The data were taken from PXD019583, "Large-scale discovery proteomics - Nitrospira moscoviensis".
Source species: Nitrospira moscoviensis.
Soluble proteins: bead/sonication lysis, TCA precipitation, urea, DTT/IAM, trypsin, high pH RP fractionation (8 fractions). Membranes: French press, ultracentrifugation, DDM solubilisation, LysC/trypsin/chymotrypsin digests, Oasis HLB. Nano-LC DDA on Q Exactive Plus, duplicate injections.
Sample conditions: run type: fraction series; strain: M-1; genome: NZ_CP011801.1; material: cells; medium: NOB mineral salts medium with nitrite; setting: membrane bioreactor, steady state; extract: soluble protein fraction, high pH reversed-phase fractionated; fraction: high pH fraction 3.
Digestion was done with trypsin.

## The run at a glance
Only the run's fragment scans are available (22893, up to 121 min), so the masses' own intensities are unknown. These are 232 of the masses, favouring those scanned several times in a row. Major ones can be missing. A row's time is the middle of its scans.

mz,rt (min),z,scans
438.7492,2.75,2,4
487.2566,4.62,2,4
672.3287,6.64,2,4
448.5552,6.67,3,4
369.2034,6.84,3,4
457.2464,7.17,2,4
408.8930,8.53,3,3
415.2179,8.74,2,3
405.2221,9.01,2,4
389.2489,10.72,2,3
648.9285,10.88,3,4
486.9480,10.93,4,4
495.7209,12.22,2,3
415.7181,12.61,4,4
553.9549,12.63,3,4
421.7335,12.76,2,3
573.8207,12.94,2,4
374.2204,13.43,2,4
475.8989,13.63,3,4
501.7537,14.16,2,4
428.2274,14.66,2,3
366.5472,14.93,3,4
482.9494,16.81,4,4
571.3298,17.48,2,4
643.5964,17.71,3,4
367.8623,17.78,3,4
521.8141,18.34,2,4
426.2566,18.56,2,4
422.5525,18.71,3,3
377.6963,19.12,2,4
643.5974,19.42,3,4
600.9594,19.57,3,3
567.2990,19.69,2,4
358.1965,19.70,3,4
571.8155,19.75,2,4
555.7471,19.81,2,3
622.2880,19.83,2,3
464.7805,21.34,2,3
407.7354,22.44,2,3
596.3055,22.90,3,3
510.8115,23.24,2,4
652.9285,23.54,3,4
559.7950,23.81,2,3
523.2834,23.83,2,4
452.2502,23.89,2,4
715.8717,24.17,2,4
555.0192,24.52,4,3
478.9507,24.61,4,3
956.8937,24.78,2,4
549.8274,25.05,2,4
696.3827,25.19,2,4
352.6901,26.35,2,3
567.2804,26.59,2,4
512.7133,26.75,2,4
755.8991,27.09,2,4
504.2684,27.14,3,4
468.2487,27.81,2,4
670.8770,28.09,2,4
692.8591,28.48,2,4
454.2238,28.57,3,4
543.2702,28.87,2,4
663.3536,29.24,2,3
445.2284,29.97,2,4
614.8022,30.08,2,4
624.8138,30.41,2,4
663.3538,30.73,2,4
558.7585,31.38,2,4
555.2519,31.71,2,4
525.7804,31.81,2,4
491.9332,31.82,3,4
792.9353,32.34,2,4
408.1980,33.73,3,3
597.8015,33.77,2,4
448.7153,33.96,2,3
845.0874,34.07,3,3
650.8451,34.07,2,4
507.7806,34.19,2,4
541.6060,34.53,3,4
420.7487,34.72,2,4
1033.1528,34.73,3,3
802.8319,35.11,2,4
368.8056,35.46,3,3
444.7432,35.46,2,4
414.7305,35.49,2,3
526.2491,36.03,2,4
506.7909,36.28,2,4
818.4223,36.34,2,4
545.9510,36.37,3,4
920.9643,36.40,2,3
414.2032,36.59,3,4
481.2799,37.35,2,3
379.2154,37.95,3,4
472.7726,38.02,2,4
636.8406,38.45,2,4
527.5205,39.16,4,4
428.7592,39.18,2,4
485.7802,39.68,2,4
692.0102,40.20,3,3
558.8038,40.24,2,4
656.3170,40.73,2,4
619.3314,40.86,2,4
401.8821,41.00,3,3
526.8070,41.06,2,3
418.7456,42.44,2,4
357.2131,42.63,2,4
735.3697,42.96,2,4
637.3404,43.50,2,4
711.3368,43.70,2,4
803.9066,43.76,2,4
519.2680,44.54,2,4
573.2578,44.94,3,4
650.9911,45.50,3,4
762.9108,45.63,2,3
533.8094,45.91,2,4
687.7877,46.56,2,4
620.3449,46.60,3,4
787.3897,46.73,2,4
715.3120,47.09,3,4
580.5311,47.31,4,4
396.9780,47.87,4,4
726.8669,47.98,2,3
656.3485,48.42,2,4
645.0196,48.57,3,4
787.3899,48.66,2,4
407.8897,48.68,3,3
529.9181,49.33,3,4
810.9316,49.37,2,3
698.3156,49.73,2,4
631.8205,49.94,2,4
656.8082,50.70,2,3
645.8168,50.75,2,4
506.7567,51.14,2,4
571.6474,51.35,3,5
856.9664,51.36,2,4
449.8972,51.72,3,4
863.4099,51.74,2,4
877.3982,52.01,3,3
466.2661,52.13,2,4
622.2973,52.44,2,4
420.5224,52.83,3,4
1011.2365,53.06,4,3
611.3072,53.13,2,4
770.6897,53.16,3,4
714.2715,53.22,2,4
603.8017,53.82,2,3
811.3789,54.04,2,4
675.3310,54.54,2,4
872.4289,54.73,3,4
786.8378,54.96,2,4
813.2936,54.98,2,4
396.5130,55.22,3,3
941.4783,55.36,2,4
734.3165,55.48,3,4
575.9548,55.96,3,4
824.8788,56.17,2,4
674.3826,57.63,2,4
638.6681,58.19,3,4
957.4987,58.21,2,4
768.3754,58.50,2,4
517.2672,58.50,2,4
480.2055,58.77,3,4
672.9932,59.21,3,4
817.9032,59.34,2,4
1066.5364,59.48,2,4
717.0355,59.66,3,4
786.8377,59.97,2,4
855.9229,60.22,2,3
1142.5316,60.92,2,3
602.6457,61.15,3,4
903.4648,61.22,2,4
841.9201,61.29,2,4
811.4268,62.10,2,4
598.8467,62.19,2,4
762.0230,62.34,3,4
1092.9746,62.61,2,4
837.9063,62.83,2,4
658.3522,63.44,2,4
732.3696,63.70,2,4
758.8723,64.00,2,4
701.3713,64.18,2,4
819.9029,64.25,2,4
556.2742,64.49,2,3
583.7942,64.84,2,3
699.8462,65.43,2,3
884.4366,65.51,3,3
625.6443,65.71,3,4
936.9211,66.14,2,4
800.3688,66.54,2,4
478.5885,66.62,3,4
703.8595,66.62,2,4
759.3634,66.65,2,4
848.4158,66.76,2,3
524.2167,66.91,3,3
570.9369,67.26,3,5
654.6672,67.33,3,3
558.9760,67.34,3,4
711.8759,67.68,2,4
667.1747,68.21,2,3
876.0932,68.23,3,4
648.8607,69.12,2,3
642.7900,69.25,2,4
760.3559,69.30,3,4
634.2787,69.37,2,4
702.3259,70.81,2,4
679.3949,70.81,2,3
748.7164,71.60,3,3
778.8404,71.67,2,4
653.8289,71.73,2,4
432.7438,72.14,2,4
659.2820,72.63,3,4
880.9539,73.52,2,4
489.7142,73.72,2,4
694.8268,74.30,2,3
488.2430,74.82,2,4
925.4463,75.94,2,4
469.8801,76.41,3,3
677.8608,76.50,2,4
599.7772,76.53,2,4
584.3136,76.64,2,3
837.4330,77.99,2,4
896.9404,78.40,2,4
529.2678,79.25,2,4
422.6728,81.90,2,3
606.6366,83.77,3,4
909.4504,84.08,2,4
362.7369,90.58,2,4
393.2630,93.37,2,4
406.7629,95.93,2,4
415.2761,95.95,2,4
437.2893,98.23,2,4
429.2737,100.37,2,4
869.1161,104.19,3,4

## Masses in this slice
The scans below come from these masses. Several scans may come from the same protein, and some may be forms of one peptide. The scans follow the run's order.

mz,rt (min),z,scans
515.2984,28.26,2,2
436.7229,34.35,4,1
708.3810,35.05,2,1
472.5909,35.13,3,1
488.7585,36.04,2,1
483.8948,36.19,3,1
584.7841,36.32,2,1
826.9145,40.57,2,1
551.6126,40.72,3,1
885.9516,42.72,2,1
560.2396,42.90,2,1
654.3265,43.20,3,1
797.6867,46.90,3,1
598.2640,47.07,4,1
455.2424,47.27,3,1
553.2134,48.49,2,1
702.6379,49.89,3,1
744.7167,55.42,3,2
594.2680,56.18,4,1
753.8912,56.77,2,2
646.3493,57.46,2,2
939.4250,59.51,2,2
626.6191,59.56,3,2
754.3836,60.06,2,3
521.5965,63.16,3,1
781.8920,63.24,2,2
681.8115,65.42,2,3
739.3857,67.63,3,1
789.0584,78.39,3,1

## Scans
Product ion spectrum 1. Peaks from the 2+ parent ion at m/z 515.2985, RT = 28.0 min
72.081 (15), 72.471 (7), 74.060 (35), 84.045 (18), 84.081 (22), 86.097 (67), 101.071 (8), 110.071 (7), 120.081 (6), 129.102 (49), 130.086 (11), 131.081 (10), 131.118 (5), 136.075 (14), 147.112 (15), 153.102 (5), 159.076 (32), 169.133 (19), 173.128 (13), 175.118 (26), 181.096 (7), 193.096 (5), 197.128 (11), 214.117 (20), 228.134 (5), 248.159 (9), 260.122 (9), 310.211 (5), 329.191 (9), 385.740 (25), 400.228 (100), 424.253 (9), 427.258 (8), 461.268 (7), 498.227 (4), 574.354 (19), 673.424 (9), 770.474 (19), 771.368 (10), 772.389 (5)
Leading candidate: TGTPVLNVTK (0.99)
Source protein: Elongation factor G (fusA, A0A0K2G9I2)
Peak assignments:
72.081	Imm-V
74.060	a1
84.081	Imm-K-NH3
86.097	Imm-L/I
129.102	y1-H2O
130.086	y1-NH3
131.081	a2
147.112	y1
159.076	b2
169.133	int PV-CO
197.128	int PV
214.117	int NV
228.134	int LN
248.159	y2
260.122	b3
310.211	int PVL
385.740	y7++
424.253	int PVLN
427.258	y8-H2O++
461.268	y4
574.354	y5
673.424	y6
770.474	y7

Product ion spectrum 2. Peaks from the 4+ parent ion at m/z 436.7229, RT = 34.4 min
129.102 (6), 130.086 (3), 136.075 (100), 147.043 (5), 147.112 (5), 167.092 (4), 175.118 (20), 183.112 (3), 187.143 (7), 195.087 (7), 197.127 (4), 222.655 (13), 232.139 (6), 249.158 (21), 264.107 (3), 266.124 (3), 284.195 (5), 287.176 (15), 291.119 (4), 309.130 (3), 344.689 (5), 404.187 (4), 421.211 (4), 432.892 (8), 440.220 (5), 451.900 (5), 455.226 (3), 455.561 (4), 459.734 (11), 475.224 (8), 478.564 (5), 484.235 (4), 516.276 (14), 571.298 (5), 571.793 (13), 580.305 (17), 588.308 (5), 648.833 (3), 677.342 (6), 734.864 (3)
Leading candidate: YLNGHQLTEDEIRR (0.99)
Source protein: Elongation factor G (fusA, A0A0K2G9I2)
Peak assignments:
136.075	Imm-Y
167.092	int GH-CO
175.118	y1
195.087	int GH
222.655	y3++
249.158	a2
266.124	int HQ
287.176	y4++
309.130	int NGH
344.689	y5++
432.892	y10+++
451.900	y11+++
455.226	b8-H2O++
459.734	y7++
516.276	y8++
571.298	y9-H2O++
571.793	y9-NH3++
580.305	y9++
648.833	y10++
677.342	y11++

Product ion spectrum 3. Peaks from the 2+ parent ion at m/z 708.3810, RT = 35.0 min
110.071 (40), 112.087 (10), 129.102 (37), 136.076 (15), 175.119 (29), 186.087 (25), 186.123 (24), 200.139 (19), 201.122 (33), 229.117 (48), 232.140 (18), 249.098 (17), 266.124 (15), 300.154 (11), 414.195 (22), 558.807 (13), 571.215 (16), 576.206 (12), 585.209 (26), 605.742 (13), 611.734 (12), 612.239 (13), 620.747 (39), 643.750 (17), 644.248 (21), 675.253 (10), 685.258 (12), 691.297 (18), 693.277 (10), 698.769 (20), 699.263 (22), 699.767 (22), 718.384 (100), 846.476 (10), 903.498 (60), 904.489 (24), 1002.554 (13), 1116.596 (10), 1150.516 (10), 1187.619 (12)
Leading candidate: VEANVGKPEVAFR (0.99)
Source protein: Elongation factor G (fusA, A0A0K2G9I2)
Peak assignments:
112.087	Imm-R-NH3
175.119	y1
201.122	a2
229.117	b2
300.154	b3
414.195	b4
558.807	y10++
718.384	y6
846.476	y7
903.498	y8
1002.554	y9
1116.596	y10

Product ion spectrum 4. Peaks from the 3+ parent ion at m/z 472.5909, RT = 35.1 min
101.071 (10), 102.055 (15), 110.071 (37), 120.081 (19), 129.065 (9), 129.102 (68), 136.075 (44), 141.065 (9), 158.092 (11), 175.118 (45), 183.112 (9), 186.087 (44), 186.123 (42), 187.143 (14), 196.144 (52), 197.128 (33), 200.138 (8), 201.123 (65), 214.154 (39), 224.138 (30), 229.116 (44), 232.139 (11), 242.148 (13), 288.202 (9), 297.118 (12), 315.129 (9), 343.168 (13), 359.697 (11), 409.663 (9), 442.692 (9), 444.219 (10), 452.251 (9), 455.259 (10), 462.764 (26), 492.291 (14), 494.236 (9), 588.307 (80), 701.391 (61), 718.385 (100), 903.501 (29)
The same neutral mass as scan 3, at another charge and at about the same time. The peaks in common include that scan's b2, y1, y6 and y8.
Leading candidate: VEANVGKPEVAFR (0.90)
Source protein: Elongation factor G (fusA, A0A0K2G9I2)
Peak assignments:
102.055	Imm-E
120.081	Imm-F
158.092	y1-NH3
175.118	y1
201.123	a2
229.116	b2
297.118	int EAN-H2O
315.129	int EAN
359.697	y6++
452.251	y8++
492.291	y4
718.385	y6
903.501	y8

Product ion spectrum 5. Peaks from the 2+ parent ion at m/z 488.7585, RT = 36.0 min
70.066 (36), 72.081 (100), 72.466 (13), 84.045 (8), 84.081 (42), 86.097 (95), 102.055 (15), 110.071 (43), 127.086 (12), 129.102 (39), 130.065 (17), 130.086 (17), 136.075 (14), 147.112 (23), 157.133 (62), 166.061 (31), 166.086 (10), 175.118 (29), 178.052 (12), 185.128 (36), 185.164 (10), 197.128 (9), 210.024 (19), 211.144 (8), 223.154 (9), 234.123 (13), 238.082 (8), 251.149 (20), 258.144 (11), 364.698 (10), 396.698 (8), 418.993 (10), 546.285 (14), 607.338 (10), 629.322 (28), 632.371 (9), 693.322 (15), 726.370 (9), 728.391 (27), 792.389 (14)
Leading candidate: ALVM(+15.99)ELER (0.99)
Source protein: 2,3-bisphosphoglycerate-dependent phosphoglycerate mutase (gpmA, A0A0K2G771)
Peak assignments:
72.081	Imm-V
84.045	Imm-E-H2O
86.097	Imm-L/I
102.055	Imm-E
157.133	a2
175.118	y1
185.128	b2
364.698	y6-CH4SO++
396.698	y6++
546.285	y4
629.322	y5-CH4SO
693.322	y5
728.391	y6-CH4SO
792.389	y6

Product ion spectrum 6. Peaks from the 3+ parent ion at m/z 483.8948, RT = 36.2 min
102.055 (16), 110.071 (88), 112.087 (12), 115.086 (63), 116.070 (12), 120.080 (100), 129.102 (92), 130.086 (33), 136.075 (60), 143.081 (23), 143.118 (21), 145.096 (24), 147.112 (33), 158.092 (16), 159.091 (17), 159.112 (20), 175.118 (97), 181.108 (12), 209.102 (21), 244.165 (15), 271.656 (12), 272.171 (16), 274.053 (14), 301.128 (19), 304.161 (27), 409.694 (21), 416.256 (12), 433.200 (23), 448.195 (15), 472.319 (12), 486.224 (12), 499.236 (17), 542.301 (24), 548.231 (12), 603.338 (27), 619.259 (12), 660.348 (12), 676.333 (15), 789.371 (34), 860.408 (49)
Leading candidate: AAFYHAGLADEER (0.99)
Source protein: ATP-dependent DNA helicase RecQ (recQ, A0A0K2GIU9)
Peak assignments:
102.055	Imm-E
110.071	Imm-H
112.087	Imm-R-NH3
115.086	a2
120.080	Imm-F
136.075	Imm-Y
143.081	b2
158.092	y1-NH3
175.118	y1
181.108	int HA-CO
209.102	int HA
301.128	y5-H2O++
304.161	y2
433.200	y3
448.195	int FYH
499.236	y9++
548.231	y4
789.371	y7
860.408	y8

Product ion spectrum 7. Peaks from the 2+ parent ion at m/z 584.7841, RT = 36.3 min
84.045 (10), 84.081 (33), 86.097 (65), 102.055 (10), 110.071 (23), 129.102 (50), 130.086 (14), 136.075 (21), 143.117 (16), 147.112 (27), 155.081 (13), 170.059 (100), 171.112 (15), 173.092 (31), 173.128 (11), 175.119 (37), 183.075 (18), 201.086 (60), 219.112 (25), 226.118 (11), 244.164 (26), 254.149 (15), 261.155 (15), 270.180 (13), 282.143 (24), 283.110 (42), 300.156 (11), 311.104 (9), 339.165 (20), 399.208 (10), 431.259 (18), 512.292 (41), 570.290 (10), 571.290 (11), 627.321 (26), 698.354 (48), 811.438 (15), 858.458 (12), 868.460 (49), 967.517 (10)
Leading candidate: M(+15.99)YGELQGLNK (0.90)
Source protein: 2,3-bisphosphoglycerate-dependent phosphoglycerate mutase (gpmA, A0A0K2G771)
Peak assignments:
84.045	Imm-E-H2O
84.081	Imm-K-NH3
86.097	Imm-L/I
102.055	Imm-E
129.102	y1-H2O
130.086	y1-NH3
136.075	Imm-Y
147.112	y1
261.155	y2
283.110	a2
311.104	b2
431.259	y4
858.458	y8
Further peaks fit a co-eluting peptide: EAVGLADLSHR (2+), giving y1 175.119, b2 201.086, b3 300.156, y3 399.208, y4 512.292, y5 627.321, y6 698.354, y7 811.438, y8 868.460

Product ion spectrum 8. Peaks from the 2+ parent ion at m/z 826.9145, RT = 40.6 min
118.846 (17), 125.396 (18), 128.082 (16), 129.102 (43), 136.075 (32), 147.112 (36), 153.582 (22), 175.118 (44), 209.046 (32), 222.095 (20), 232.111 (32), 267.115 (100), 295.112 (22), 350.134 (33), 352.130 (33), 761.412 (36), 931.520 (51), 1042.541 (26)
Leading candidate: MYGELQGLNKAETAK (0.90)
Source protein: 2,3-bisphosphoglycerate-dependent phosphoglycerate mutase (gpmA, A0A0K2G771)
Peak assignments:
129.102	y1-H2O
136.075	Imm-Y
147.112	y1
267.115	a2
295.112	b2
350.134	int YGE
352.130	b3
761.412	y7
931.520	y9
1042.541	y10-NH3

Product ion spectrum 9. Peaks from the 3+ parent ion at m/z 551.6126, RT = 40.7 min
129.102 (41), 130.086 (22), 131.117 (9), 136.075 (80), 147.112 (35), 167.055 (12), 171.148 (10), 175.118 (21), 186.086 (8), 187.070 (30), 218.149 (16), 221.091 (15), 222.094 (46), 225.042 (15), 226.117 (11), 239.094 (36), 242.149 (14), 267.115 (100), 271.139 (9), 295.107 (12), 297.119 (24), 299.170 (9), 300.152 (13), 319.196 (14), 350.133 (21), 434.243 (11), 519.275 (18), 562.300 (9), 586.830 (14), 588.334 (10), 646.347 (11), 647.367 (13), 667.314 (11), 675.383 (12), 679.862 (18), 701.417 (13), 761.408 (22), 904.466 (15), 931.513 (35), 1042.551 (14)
Same neutral mass as scan 8, in a different charge state and at about the same time. The peaks in common include that scan's b2, y1, y7 and y9.
Leading candidate: MYGELQGLNKAETAK (0.99)
Source protein: 2,3-bisphosphoglycerate-dependent phosphoglycerate mutase (gpmA, A0A0K2G771)
Peak assignments:
129.102	y1-H2O
130.086	y1-NH3
136.075	Imm-Y
147.112	y1
186.086	int QG
187.070	int GE
218.149	y2
221.091	int YG
242.149	int LQ
267.115	a2
295.107	b2
299.170	int LQG
300.152	int GEL
319.196	y3
350.133	int YGE
519.275	y5
586.830	y11++
647.367	y6
679.862	y13++
761.408	y7
931.513	y9
1042.551	y10-NH3

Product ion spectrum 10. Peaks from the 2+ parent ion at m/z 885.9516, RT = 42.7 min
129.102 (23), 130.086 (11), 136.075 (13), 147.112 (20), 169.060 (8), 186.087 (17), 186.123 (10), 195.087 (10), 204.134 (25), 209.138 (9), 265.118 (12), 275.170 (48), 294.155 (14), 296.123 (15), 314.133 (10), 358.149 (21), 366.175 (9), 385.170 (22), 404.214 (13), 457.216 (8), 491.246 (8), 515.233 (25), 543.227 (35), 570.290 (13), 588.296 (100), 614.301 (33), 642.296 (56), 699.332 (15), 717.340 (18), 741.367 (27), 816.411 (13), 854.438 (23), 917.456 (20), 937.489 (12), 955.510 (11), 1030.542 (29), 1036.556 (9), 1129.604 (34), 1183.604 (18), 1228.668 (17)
Leading candidate: GQYGHVVLTVEPSEAGK (0.99)
Source protein: Elongation factor G (fusA, A0A0K2G9I2)
Peak assignments:
129.102	y1-H2O
130.086	y1-NH3
136.075	Imm-Y
147.112	y1
169.060	b2-NH3
186.087	b2
186.123	y2-H2O
195.087	int GH
204.134	y2
275.170	y3
294.155	int GHV
296.123	int EPS-H2O
314.133	int EPS
358.149	int YGH
385.170	int PSEA
404.214	y4
457.216	int YGHV
491.246	y5
515.233	a5
543.227	b5
570.290	y6-H2O
588.296	y6
614.301	a6
642.296	b6
699.332	y7-H2O
717.340	y7
741.367	b7
816.411	y8
854.438	b8
917.456	y9
937.489	b9-H2O
955.510	b9
1030.542	y10
1036.556	b10-H2O
1129.604	y11
1183.604	b11
1228.668	y12

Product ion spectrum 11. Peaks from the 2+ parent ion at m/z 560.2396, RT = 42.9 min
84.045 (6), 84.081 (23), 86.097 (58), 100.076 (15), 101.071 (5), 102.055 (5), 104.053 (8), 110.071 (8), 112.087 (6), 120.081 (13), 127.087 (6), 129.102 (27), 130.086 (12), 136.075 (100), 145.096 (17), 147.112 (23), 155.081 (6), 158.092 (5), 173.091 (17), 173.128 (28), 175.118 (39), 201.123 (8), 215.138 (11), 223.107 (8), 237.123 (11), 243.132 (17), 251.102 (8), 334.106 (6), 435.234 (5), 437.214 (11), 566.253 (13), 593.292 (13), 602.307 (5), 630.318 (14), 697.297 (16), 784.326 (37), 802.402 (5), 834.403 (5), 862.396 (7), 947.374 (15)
Leading candidate: ATYSMEFDR (0.99)
Source protein: Elongation factor G (fusA, A0A0K2G9I2)
Peak assignments:
84.045	Imm-E-H2O
102.055	Imm-E
104.053	Imm-M
112.087	Imm-R-NH3
120.081	Imm-F
136.075	Imm-Y
145.096	a2
155.081	b2-H2O
158.092	y1-NH3
173.091	b2
175.118	y1
223.107	int YS-CO
251.102	int YS
437.214	y3
566.253	y4
697.297	y5
784.326	y6
947.374	y7

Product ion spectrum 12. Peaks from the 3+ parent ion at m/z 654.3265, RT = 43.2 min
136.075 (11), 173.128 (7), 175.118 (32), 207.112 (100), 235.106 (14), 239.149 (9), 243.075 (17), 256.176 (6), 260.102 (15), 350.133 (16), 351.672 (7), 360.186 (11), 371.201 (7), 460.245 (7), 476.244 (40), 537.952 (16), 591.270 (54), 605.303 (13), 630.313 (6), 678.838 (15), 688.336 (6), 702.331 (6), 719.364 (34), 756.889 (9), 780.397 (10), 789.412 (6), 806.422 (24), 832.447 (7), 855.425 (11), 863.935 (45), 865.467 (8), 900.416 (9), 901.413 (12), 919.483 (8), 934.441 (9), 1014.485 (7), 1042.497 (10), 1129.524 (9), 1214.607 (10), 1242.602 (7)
Leading candidate: SFDVRPPGGESLKDTAER (0.99)
Source protein: 2,3-bisphosphoglycerate-dependent phosphoglycerate mutase (gpmA, A0A0K2G771)
Peak assignments:
175.118	y1
207.112	a2
235.106	b2
256.176	int VR
350.133	b3
351.672	y6-NH3++
360.186	y6++
371.201	int DVR
460.245	y8++
476.244	y4
537.952	y15+++
591.270	y5
605.303	b5
630.313	y12++
678.838	y13++
719.364	y6
756.889	y14++
806.422	y15++
832.447	y7
855.425	y16-NH3++
863.935	y16++
919.483	y8
1042.497	b10
1129.524	b11
1214.607	a12
1242.602	b12

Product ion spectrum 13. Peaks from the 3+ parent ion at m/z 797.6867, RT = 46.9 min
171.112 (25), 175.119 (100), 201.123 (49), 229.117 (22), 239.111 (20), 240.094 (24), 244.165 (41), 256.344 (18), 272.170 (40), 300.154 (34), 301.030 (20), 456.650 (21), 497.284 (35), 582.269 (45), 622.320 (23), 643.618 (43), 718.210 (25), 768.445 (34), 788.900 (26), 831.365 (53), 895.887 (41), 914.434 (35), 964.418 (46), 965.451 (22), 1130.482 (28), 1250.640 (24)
Leading candidate: LGEVHEGAATM(+15.99)DWMEQERER at M+1 (0.55) / LGEVHEGAATMDWM(+15.99)EQERER at M+1 (0.05)
The site of the modification is ambiguous.
Source protein: Elongation factor G (fusA, A0A0K2G9I2), if the peptide is right
Peak assignments, taking the likeliest candidate:
171.112	b2
175.119	y1
300.154	b3
582.269	y8++
965.451	b10
1130.482	y19-NH3++

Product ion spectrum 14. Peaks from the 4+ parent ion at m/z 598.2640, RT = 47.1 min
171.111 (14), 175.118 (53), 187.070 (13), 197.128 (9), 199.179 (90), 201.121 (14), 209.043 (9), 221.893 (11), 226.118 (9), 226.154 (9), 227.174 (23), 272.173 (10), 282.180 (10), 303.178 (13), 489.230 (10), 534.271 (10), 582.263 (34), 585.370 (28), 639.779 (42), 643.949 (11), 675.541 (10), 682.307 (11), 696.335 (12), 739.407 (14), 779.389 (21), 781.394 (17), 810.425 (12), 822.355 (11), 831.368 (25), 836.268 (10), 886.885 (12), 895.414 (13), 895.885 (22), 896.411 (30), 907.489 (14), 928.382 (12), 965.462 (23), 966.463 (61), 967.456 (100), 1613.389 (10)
Leading candidate: LGEVHEGAATM(+15.99)DWMEQERER (0.90)
Source protein: Elongation factor G (fusA, A0A0K2G9I2)
Peak assignments:
171.111	b2
175.118	y1
489.230	y7++
582.263	y8++
639.779	y9++
965.462	b10

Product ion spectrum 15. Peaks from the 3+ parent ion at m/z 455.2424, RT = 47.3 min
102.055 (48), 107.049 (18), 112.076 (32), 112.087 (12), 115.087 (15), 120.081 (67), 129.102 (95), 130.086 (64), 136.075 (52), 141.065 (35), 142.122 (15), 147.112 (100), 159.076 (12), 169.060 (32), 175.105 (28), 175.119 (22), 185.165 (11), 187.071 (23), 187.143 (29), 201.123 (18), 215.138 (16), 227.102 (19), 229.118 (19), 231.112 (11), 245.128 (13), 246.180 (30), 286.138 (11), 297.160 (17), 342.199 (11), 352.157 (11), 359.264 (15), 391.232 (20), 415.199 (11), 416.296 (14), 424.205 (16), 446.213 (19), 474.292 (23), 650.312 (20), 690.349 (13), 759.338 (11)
Leading candidate: EGEFRGTIDLVK (0.90)
Source protein: Elongation factor G (fusA, A0A0K2G9I2)
Peak assignments:
102.055	a1
112.087	Imm-R-NH3
120.081	Imm-F
129.102	y1-H2O
130.086	y1-NH3
147.112	y1
159.076	a2
169.060	b2-H2O
187.071	b2
187.143	int TI-CO
201.123	int ID-CO
215.138	int TI
229.118	int ID
246.180	y2
342.199	int IDL
359.264	y3
474.292	y4
759.338	b7-H2O

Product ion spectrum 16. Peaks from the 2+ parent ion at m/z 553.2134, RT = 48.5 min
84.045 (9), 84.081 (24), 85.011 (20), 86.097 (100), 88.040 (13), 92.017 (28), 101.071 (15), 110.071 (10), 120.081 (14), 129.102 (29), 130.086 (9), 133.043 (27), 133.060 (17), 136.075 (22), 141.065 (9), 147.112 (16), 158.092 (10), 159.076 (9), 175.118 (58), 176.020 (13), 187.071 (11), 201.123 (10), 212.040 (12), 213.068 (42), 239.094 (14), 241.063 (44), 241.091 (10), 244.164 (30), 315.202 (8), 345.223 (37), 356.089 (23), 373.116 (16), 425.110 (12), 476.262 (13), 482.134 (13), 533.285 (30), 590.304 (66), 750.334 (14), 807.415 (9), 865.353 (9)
Leading candidate: C(+39.99)PDC(+57.02)GGMGIR (0.75)
Source protein: Uncharacterized protein (NITMOv2_1708, A0A0K2GB04), if the peptide is right
Peak assignments:
86.097	Imm-L/I
88.040	Imm-D
133.043	Imm-C(cam)
158.092	y1-NH3
175.118	y1
213.068	a2
241.063	b2
345.223	y3
356.089	b3
373.116	int PDC(+57.02)
476.262	y4
533.285	y5
590.304	y6
750.334	y7

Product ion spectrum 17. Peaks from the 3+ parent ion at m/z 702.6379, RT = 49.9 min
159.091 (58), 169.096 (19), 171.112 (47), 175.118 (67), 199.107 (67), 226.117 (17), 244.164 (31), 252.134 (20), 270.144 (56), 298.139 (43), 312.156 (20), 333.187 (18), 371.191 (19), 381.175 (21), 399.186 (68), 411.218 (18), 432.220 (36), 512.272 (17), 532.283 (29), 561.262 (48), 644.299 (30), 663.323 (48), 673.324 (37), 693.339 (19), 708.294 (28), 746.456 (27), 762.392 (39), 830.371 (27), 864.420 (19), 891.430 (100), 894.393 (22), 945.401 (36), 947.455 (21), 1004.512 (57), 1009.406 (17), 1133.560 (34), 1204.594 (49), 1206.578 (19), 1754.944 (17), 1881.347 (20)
Leading candidate: LGEVHEGAATMDWM(+15.99)EQER at M+1 (0.90)
Source protein: Elongation factor G (fusA, A0A0K2G9I2)
Peak assignments:
159.091	Imm-W
171.112	b2
175.118	y1
432.220	y3
561.262	y4
644.299	y5-CH4SO
708.294	y5
864.420	b9
894.393	y6
945.401	y7-CH4SO
947.455	b10-H2O
1009.406	y7

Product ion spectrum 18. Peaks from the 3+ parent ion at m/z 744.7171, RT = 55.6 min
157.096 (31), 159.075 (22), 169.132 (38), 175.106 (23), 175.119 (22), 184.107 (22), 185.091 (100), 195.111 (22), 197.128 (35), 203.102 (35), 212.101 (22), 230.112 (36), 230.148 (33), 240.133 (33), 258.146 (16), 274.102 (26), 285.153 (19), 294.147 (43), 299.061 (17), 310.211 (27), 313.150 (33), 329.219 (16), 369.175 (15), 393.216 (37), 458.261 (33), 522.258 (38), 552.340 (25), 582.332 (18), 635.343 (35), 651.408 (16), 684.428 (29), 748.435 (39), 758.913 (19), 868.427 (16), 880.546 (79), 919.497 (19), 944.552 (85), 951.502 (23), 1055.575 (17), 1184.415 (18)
Leading candidate: GATTGDTLADEKQPVLLEVM(+15.99)K (0.90)
Source protein: Elongation factor G (fusA, A0A0K2G9I2)
Peak assignments:
212.101	b3-H2O
230.112	b3
230.148	y2-CH4SO
274.102	int TGD
294.147	y2
310.211	int PVL
313.150	b4-H2O
329.219	y3-CH4SO
393.216	y3
458.261	y4-CH4SO
522.258	y4
552.340	int PVLLE
635.343	y5
651.408	int PVLLEV
684.428	y6-CH4SO
748.435	y6
880.546	y8-CH4SO
919.497	y17-CH4SO++
944.552	y8
951.502	y17++
1055.575	y9-NH3

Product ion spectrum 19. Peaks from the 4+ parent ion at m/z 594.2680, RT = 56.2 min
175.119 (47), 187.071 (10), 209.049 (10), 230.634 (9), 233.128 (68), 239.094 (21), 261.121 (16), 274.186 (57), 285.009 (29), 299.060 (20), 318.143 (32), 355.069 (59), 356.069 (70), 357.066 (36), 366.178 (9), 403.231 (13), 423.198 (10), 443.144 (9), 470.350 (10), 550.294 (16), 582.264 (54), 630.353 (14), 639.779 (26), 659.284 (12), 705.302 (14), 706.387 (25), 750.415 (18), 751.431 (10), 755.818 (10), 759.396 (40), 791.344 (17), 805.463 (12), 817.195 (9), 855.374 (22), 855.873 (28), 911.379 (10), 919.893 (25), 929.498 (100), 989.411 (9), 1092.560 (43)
Compared with scan 14, the neutral mass is about 15.98 Da lighter. Shared peaks include scan 14's y1, y8++ and y9++.
Leading candidate: LGEVHEGAATMDWMEQERER (0.99)
Source protein: Elongation factor G (fusA, A0A0K2G9I2)
Peak assignments:
175.119	y1
230.634	y3++
366.178	int EVH
423.198	int GEVH
582.264	y8++
639.779	y9++
659.284	y16+++
705.302	y10++
755.818	y11++
791.344	y12++
855.374	y14++
855.873	y14++ isotope
911.379	y15-NH3++
919.893	y15++

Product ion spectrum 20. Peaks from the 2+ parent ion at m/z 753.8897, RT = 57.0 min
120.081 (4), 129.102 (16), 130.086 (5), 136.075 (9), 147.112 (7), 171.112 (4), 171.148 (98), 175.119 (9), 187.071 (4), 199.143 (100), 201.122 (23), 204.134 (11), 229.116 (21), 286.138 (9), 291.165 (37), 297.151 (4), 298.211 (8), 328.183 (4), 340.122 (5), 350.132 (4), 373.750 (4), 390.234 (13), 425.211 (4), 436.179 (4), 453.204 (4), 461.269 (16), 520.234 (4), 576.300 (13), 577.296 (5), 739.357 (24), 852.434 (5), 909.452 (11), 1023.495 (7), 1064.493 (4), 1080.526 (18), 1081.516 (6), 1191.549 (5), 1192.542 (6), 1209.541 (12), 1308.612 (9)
Leading candidate: VVVEGNGLYDAVSGK (0.99)
Source protein: Uncharacterized protein (NITMOv2_1708, A0A0K2GB04)
Peak assignments:
129.102	y1-H2O
130.086	y1-NH3
136.075	Imm-Y
147.112	y1
171.112	int GL
171.148	a2
187.071	int EG
199.143	b2
201.122	int VE-CO
204.134	y2
229.116	int VE
286.138	int VEG
291.165	y3
298.211	b3
328.183	int VVE
350.132	int YDA
390.234	y4
461.269	y5
576.300	y6
739.357	y7
852.434	y8
1023.495	y10
1080.526	y11
1191.549	y12-H2O
1192.542	y12-NH3

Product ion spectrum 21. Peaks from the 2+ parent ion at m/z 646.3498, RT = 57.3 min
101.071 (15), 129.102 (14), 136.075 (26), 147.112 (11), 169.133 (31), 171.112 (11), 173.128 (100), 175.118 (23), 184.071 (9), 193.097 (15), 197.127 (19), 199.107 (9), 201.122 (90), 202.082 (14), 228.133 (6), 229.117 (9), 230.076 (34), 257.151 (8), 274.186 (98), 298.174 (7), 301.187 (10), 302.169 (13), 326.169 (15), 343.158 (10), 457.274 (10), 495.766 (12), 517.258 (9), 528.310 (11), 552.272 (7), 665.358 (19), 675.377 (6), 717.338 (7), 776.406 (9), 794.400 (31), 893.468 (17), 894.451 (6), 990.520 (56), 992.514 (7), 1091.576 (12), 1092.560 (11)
Leading candidate: TVTPVELYDVR (0.90)
Source protein: Putative Quercetin 2,3-dioxygenase (NITMOv2_0011, A0A0K2G6A6)
Peak assignments:
136.075	Imm-Y
169.133	int PV-CO
171.112	int TP-CO
173.128	a2
175.118	y1
197.127	int PV
199.107	int TP
201.122	b2
229.117	int VE
274.186	y2
298.174	int VTP
302.169	b3
326.169	int PVE
495.766	y8++
552.272	y4
665.358	y5
717.338	int PVELYD
794.400	y6
893.468	y7
990.520	y8
1091.576	y9

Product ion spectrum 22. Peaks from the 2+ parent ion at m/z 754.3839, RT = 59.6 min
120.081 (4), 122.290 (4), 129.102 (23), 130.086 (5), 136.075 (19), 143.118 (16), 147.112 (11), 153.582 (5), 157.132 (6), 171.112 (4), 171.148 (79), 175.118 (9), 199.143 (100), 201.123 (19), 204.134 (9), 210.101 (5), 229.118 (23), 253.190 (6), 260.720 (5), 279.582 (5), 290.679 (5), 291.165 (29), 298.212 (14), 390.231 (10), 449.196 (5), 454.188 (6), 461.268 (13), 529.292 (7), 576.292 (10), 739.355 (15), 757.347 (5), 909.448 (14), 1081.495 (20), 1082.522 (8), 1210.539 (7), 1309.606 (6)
Compared with scan 20, the neutral mass is about 0.99 Da heavier. Recurring here: that scan's b3, y1, y2, y3, y4, y5, y6 and y7. Moved by the same mass: scan 20's y11 to 1081.495.
Leading candidate: VVVEGN(+0.98)GLYDAVSGK (0.98)
Source protein: Uncharacterized protein (NITMOv2_1708, A0A0K2GB04)
Peak assignments:
129.102	y1-H2O
130.086	y1-NH3
136.075	Imm-Y
143.118	int GL-CO
147.112	y1
171.112	int GL
171.148	a2
199.143	b2
201.123	int VE-CO
204.134	y2
229.118	int VE
291.165	y3
298.212	b3
390.231	y4
449.196	int N(+0.98)GLY
461.268	y5
576.292	y6
739.355	y7
909.448	y9
1081.495	y11
1210.539	y12
1309.606	y13

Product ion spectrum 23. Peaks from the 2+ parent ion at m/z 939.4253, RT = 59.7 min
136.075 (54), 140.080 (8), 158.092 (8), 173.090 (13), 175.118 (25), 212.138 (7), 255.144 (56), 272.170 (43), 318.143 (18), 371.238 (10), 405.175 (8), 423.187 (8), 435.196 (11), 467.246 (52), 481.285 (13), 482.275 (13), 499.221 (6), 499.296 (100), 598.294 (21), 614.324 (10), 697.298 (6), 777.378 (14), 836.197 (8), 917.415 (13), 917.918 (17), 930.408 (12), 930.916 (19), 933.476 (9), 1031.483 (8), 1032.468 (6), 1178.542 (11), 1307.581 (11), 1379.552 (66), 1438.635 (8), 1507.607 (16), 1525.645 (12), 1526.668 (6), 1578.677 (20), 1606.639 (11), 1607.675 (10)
Leading candidate: ATYSMEFDRYDQVPR (0.99)
Source protein: Elongation factor G (fusA, A0A0K2G9I2)
Peak assignments:
136.075	Imm-Y
158.092	y1-NH3
173.090	b2
175.118	y1
255.144	y2-NH3
272.170	y2
318.143	b3-H2O
371.238	y3
405.175	b4-H2O
423.187	b4
435.196	int DRY
467.246	y7++
481.285	y4-H2O
482.275	y4-NH3
499.296	y4
598.294	y9++
614.324	y5
777.378	y6
930.916	parent-NH3++
1031.483	y8-NH3
1178.542	y9-NH3
1379.552	b11
1438.635	y11-NH3
1507.607	b12

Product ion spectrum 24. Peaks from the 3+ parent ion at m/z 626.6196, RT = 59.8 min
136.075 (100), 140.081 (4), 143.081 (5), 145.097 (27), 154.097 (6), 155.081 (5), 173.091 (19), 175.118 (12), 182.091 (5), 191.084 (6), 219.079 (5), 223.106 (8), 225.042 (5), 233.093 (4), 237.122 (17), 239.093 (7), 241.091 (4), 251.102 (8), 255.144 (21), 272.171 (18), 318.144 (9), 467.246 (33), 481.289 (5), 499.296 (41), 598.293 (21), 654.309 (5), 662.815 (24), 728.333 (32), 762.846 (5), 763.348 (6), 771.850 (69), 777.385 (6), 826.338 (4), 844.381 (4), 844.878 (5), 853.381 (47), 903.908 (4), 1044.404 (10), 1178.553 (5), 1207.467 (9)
Same neutral mass as scan 23, in a different charge state and at about the same time. The peaks in common include that scan's b2, y1, y2, y4, y6, y7++ and y9++.
Leading candidate: ATYSMEFDRYDQVPR (0.99)
Source protein: Elongation factor G (fusA, A0A0K2G9I2)
Peak assignments:
136.075	Imm-Y
145.097	a2
155.081	b2-H2O
173.091	b2
175.118	y1
191.084	int SM-CO
219.079	int SM
223.106	int YS-CO
233.093	int YS-H2O
251.102	int YS
255.144	y2-NH3
272.171	y2
318.144	b3-H2O
467.246	y7++
481.289	y4-H2O
499.296	y4
598.293	y9++
662.815	y10++
728.333	y11++
762.846	y12-H2O++
763.348	y12-H2O++ isotope
771.850	y12++
777.385	y6
844.381	y13-H2O++
844.878	y13-H2O++ isotope
853.381	y13++
903.908	y14++
1178.553	y9-NH3

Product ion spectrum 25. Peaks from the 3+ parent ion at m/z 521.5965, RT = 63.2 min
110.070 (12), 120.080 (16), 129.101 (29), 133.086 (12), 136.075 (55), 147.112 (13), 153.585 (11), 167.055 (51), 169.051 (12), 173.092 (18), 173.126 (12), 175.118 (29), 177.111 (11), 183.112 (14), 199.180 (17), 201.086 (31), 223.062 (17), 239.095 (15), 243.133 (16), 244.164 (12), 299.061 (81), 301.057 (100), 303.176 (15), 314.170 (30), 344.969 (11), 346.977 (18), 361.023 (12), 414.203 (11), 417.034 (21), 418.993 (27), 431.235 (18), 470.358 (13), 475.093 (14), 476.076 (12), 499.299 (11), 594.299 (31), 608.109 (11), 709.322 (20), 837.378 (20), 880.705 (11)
Leading candidate: AELIEAVQDYQAGR (0.99)
Source protein: Putative Quercetin 2,3-dioxygenase (NITMOv2_0011, A0A0K2G6A6)
Peak assignments:
136.075	Imm-Y
173.092	a2
175.118	y1
201.086	b2
303.176	y3
314.170	b3
431.235	y4
594.299	y5
709.322	y6
837.378	y7

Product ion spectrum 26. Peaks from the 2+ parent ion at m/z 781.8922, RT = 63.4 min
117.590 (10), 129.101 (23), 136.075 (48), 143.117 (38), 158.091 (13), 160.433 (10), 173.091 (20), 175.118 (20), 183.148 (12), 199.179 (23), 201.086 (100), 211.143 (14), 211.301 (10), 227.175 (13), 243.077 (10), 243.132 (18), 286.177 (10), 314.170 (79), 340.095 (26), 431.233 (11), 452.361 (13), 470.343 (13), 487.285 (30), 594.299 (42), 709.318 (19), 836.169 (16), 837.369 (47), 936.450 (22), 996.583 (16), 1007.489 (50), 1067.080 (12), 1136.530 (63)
The same neutral mass as scan 25, in a different charge state and at about the same time. Recurring here: that scan's b2, b3, y1, y4, y5, y6 and y7.
Leading candidate: AELIEAVQDYQAGR (0.99)
Source protein: Putative Quercetin 2,3-dioxygenase (NITMOv2_0011, A0A0K2G6A6)
Peak assignments:
136.075	Imm-Y
158.091	y1-NH3
173.091	a2
175.118	y1
199.179	int LI-CO
201.086	b2
227.175	int LI
243.132	int EL
286.177	a3
314.170	b3
431.233	y4
594.299	y5
709.318	y6
837.369	y7
936.450	y8
1007.489	y9
1136.530	y10

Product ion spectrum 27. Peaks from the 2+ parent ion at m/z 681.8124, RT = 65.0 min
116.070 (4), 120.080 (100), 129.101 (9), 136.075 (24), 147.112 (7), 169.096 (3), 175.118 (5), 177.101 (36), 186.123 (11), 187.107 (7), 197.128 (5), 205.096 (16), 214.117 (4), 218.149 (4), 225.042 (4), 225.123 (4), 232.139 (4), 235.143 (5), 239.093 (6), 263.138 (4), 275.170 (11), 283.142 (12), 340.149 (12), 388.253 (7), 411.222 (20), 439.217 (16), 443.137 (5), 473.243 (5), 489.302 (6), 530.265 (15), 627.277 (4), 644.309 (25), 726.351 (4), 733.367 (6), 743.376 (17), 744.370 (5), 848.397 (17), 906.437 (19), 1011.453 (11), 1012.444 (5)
Leading candidate: GFFYDDETLGAK (0.99)
Source protein: Elongation factor G (fusA, A0A0K2G9I2)
Peak assignments:
120.080	Imm-F
129.101	y1-H2O
136.075	Imm-Y
147.112	y1
177.101	a2
205.096	b2
218.149	y2
275.170	y3
388.253	y4
489.302	y5
733.367	y7
848.397	y8
1011.453	y9

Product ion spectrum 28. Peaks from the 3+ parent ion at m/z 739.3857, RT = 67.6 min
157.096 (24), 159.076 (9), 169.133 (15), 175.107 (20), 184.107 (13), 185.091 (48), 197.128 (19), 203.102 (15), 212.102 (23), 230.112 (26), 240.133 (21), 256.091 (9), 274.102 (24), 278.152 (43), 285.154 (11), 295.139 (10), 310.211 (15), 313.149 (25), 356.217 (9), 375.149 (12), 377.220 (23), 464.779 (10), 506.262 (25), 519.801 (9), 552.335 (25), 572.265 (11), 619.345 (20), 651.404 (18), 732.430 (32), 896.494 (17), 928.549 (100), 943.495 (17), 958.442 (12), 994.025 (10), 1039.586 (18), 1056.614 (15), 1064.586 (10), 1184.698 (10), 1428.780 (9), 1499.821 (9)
Compared with scan 18, the neutral mass is about 15.99 Da lighter. Recurring here: that scan's b3. Moved by the same mass: scan 18's y2 to 278.152, y3 to 377.220, y4 to 506.262, y5 to 619.345, y6 to 732.430.
Leading candidate: GATTGDTLADEKQPVLLEVMK (0.99)
Source protein: Elongation factor G (fusA, A0A0K2G9I2)
Peak assignments:
159.076	int TG
169.133	int PV-CO
175.107	int TT-CO
185.091	int TT-H2O
197.128	int PV
203.102	int TT
212.102	b3-H2O
230.112	b3
256.091	int TGD-H2O
274.102	int TGD
278.152	y2
310.211	int PVL
313.149	b4-H2O
356.217	int LLE
375.149	int TTGD
377.220	y3
464.779	y8++
506.262	y4
519.801	y9-H2O++
552.335	int PVLLE
572.265	b12-NH3++
619.345	y5
651.404	int PVLLEV
732.430	y6
928.549	y8
943.495	y17++
994.025	y18++
1039.586	y9-NH3
1056.614	y9
1184.698	y10
1428.780	y12
1499.821	y13

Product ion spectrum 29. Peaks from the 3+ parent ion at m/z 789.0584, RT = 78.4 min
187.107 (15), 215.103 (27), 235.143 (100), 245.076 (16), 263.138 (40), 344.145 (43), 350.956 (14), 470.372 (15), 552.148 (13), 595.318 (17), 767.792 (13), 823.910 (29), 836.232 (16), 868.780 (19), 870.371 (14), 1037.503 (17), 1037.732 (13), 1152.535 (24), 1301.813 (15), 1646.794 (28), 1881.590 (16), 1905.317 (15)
Leading candidate: YVVDEIPANLVDQANEYREK (0.90)
Source protein: Elongation factor G (fusA, A0A0K2G9I2)
Peak assignments:
187.107	int VD-CO
215.103	int VD
235.143	a2
245.076	int DE
263.138	b2
344.145	int VDE
595.318	y4
823.910	y14++
1037.503	y8
1152.535	y9
1646.794	y14

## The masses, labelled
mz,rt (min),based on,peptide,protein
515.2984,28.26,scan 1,TGTPVLNVTK,fusA
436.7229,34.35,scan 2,YLNGHQLTEDEIRR,fusA
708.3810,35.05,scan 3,VEANVGKPEVAFR,fusA
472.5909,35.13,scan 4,VEANVGKPEVAFR,fusA
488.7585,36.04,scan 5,ALVM(+15.99)ELER,gpmA
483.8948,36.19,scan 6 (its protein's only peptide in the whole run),AAFYHAGLADEER,recQ (rests on one peptide)
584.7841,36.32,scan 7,M(+15.99)YGELQGLNK,gpmA
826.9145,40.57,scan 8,MYGELQGLNKAETAK,gpmA
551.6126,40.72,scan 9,MYGELQGLNKAETAK,gpmA
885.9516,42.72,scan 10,GQYGHVVLTVEPSEAGK,fusA
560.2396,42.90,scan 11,ATYSMEFDR,fusA
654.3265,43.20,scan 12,SFDVRPPGGESLKDTAER,gpmA
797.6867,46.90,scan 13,LGEVHEGAATM(+15.99)DWMEQERER at M+1 (uncertain),"fusA, if the peptide is right"
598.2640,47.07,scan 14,LGEVHEGAATM(+15.99)DWMEQERER,fusA
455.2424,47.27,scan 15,EGEFRGTIDLVK,fusA
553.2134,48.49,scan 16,C(+39.99)PDC(+57.02)GGMGIR (uncertain),"Uncharacterized protein (A0A0K2GB04), if the peptide is right"
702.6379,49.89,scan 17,LGEVHEGAATMDWM(+15.99)EQER at M+1,fusA
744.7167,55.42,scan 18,GATTGDTLADEKQPVLLEVM(+15.99)K,fusA
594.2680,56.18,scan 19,LGEVHEGAATMDWMEQERER,fusA
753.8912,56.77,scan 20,VVVEGNGLYDAVSGK,Uncharacterized protein (A0A0K2GB04)
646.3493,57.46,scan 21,TVTPVELYDVR,"Putative Quercetin 2,3-dioxygenase (A0A0K2G6A6)"
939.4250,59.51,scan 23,ATYSMEFDRYDQVPR,fusA
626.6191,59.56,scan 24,ATYSMEFDRYDQVPR,fusA
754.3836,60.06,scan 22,VVVEGN(+0.98)GLYDAVSGK,Uncharacterized protein (A0A0K2GB04)
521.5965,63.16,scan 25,AELIEAVQDYQAGR,"Putative Quercetin 2,3-dioxygenase (A0A0K2G6A6)"
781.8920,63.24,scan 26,AELIEAVQDYQAGR,"Putative Quercetin 2,3-dioxygenase (A0A0K2G6A6)"
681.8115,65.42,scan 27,GFFYDDETLGAK,fusA
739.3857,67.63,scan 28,GATTGDTLADEKQPVLLEVMK,fusA
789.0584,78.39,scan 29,YVVDEIPANLVDQANEYREK,fusA

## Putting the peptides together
- Scans 1, 2, 3, 4, 10, 11, 14, 15, 17, 18, 19, 23, 24, 27, 28 and 29: 12 peptides of Elongation factor G (fusA, A0A0K2G9I2). These scans cover residues 40-59, 169-180, 183-214, 230-243, 337-346, 382-402, 471-483, 504-520 and 666-680 of its 693 residues. Scan 13 may belong here too.
- Scans 5, 7, 8, 9 and 12: 4 peptides of 2,3-bisphosphoglycerate-dependent phosphoglycerate mutase (gpmA, A0A0K2G771). These scans cover residues 87-101, 114-131 and 161-168 of its 201 residues.
- Scans 21, 25 and 26: 2 peptides of Putative Quercetin 2,3-dioxygenase (NITMOv2_0011, A0A0K2G6A6). These scans cover residues 183-193 and 276-289 of its 294 residues.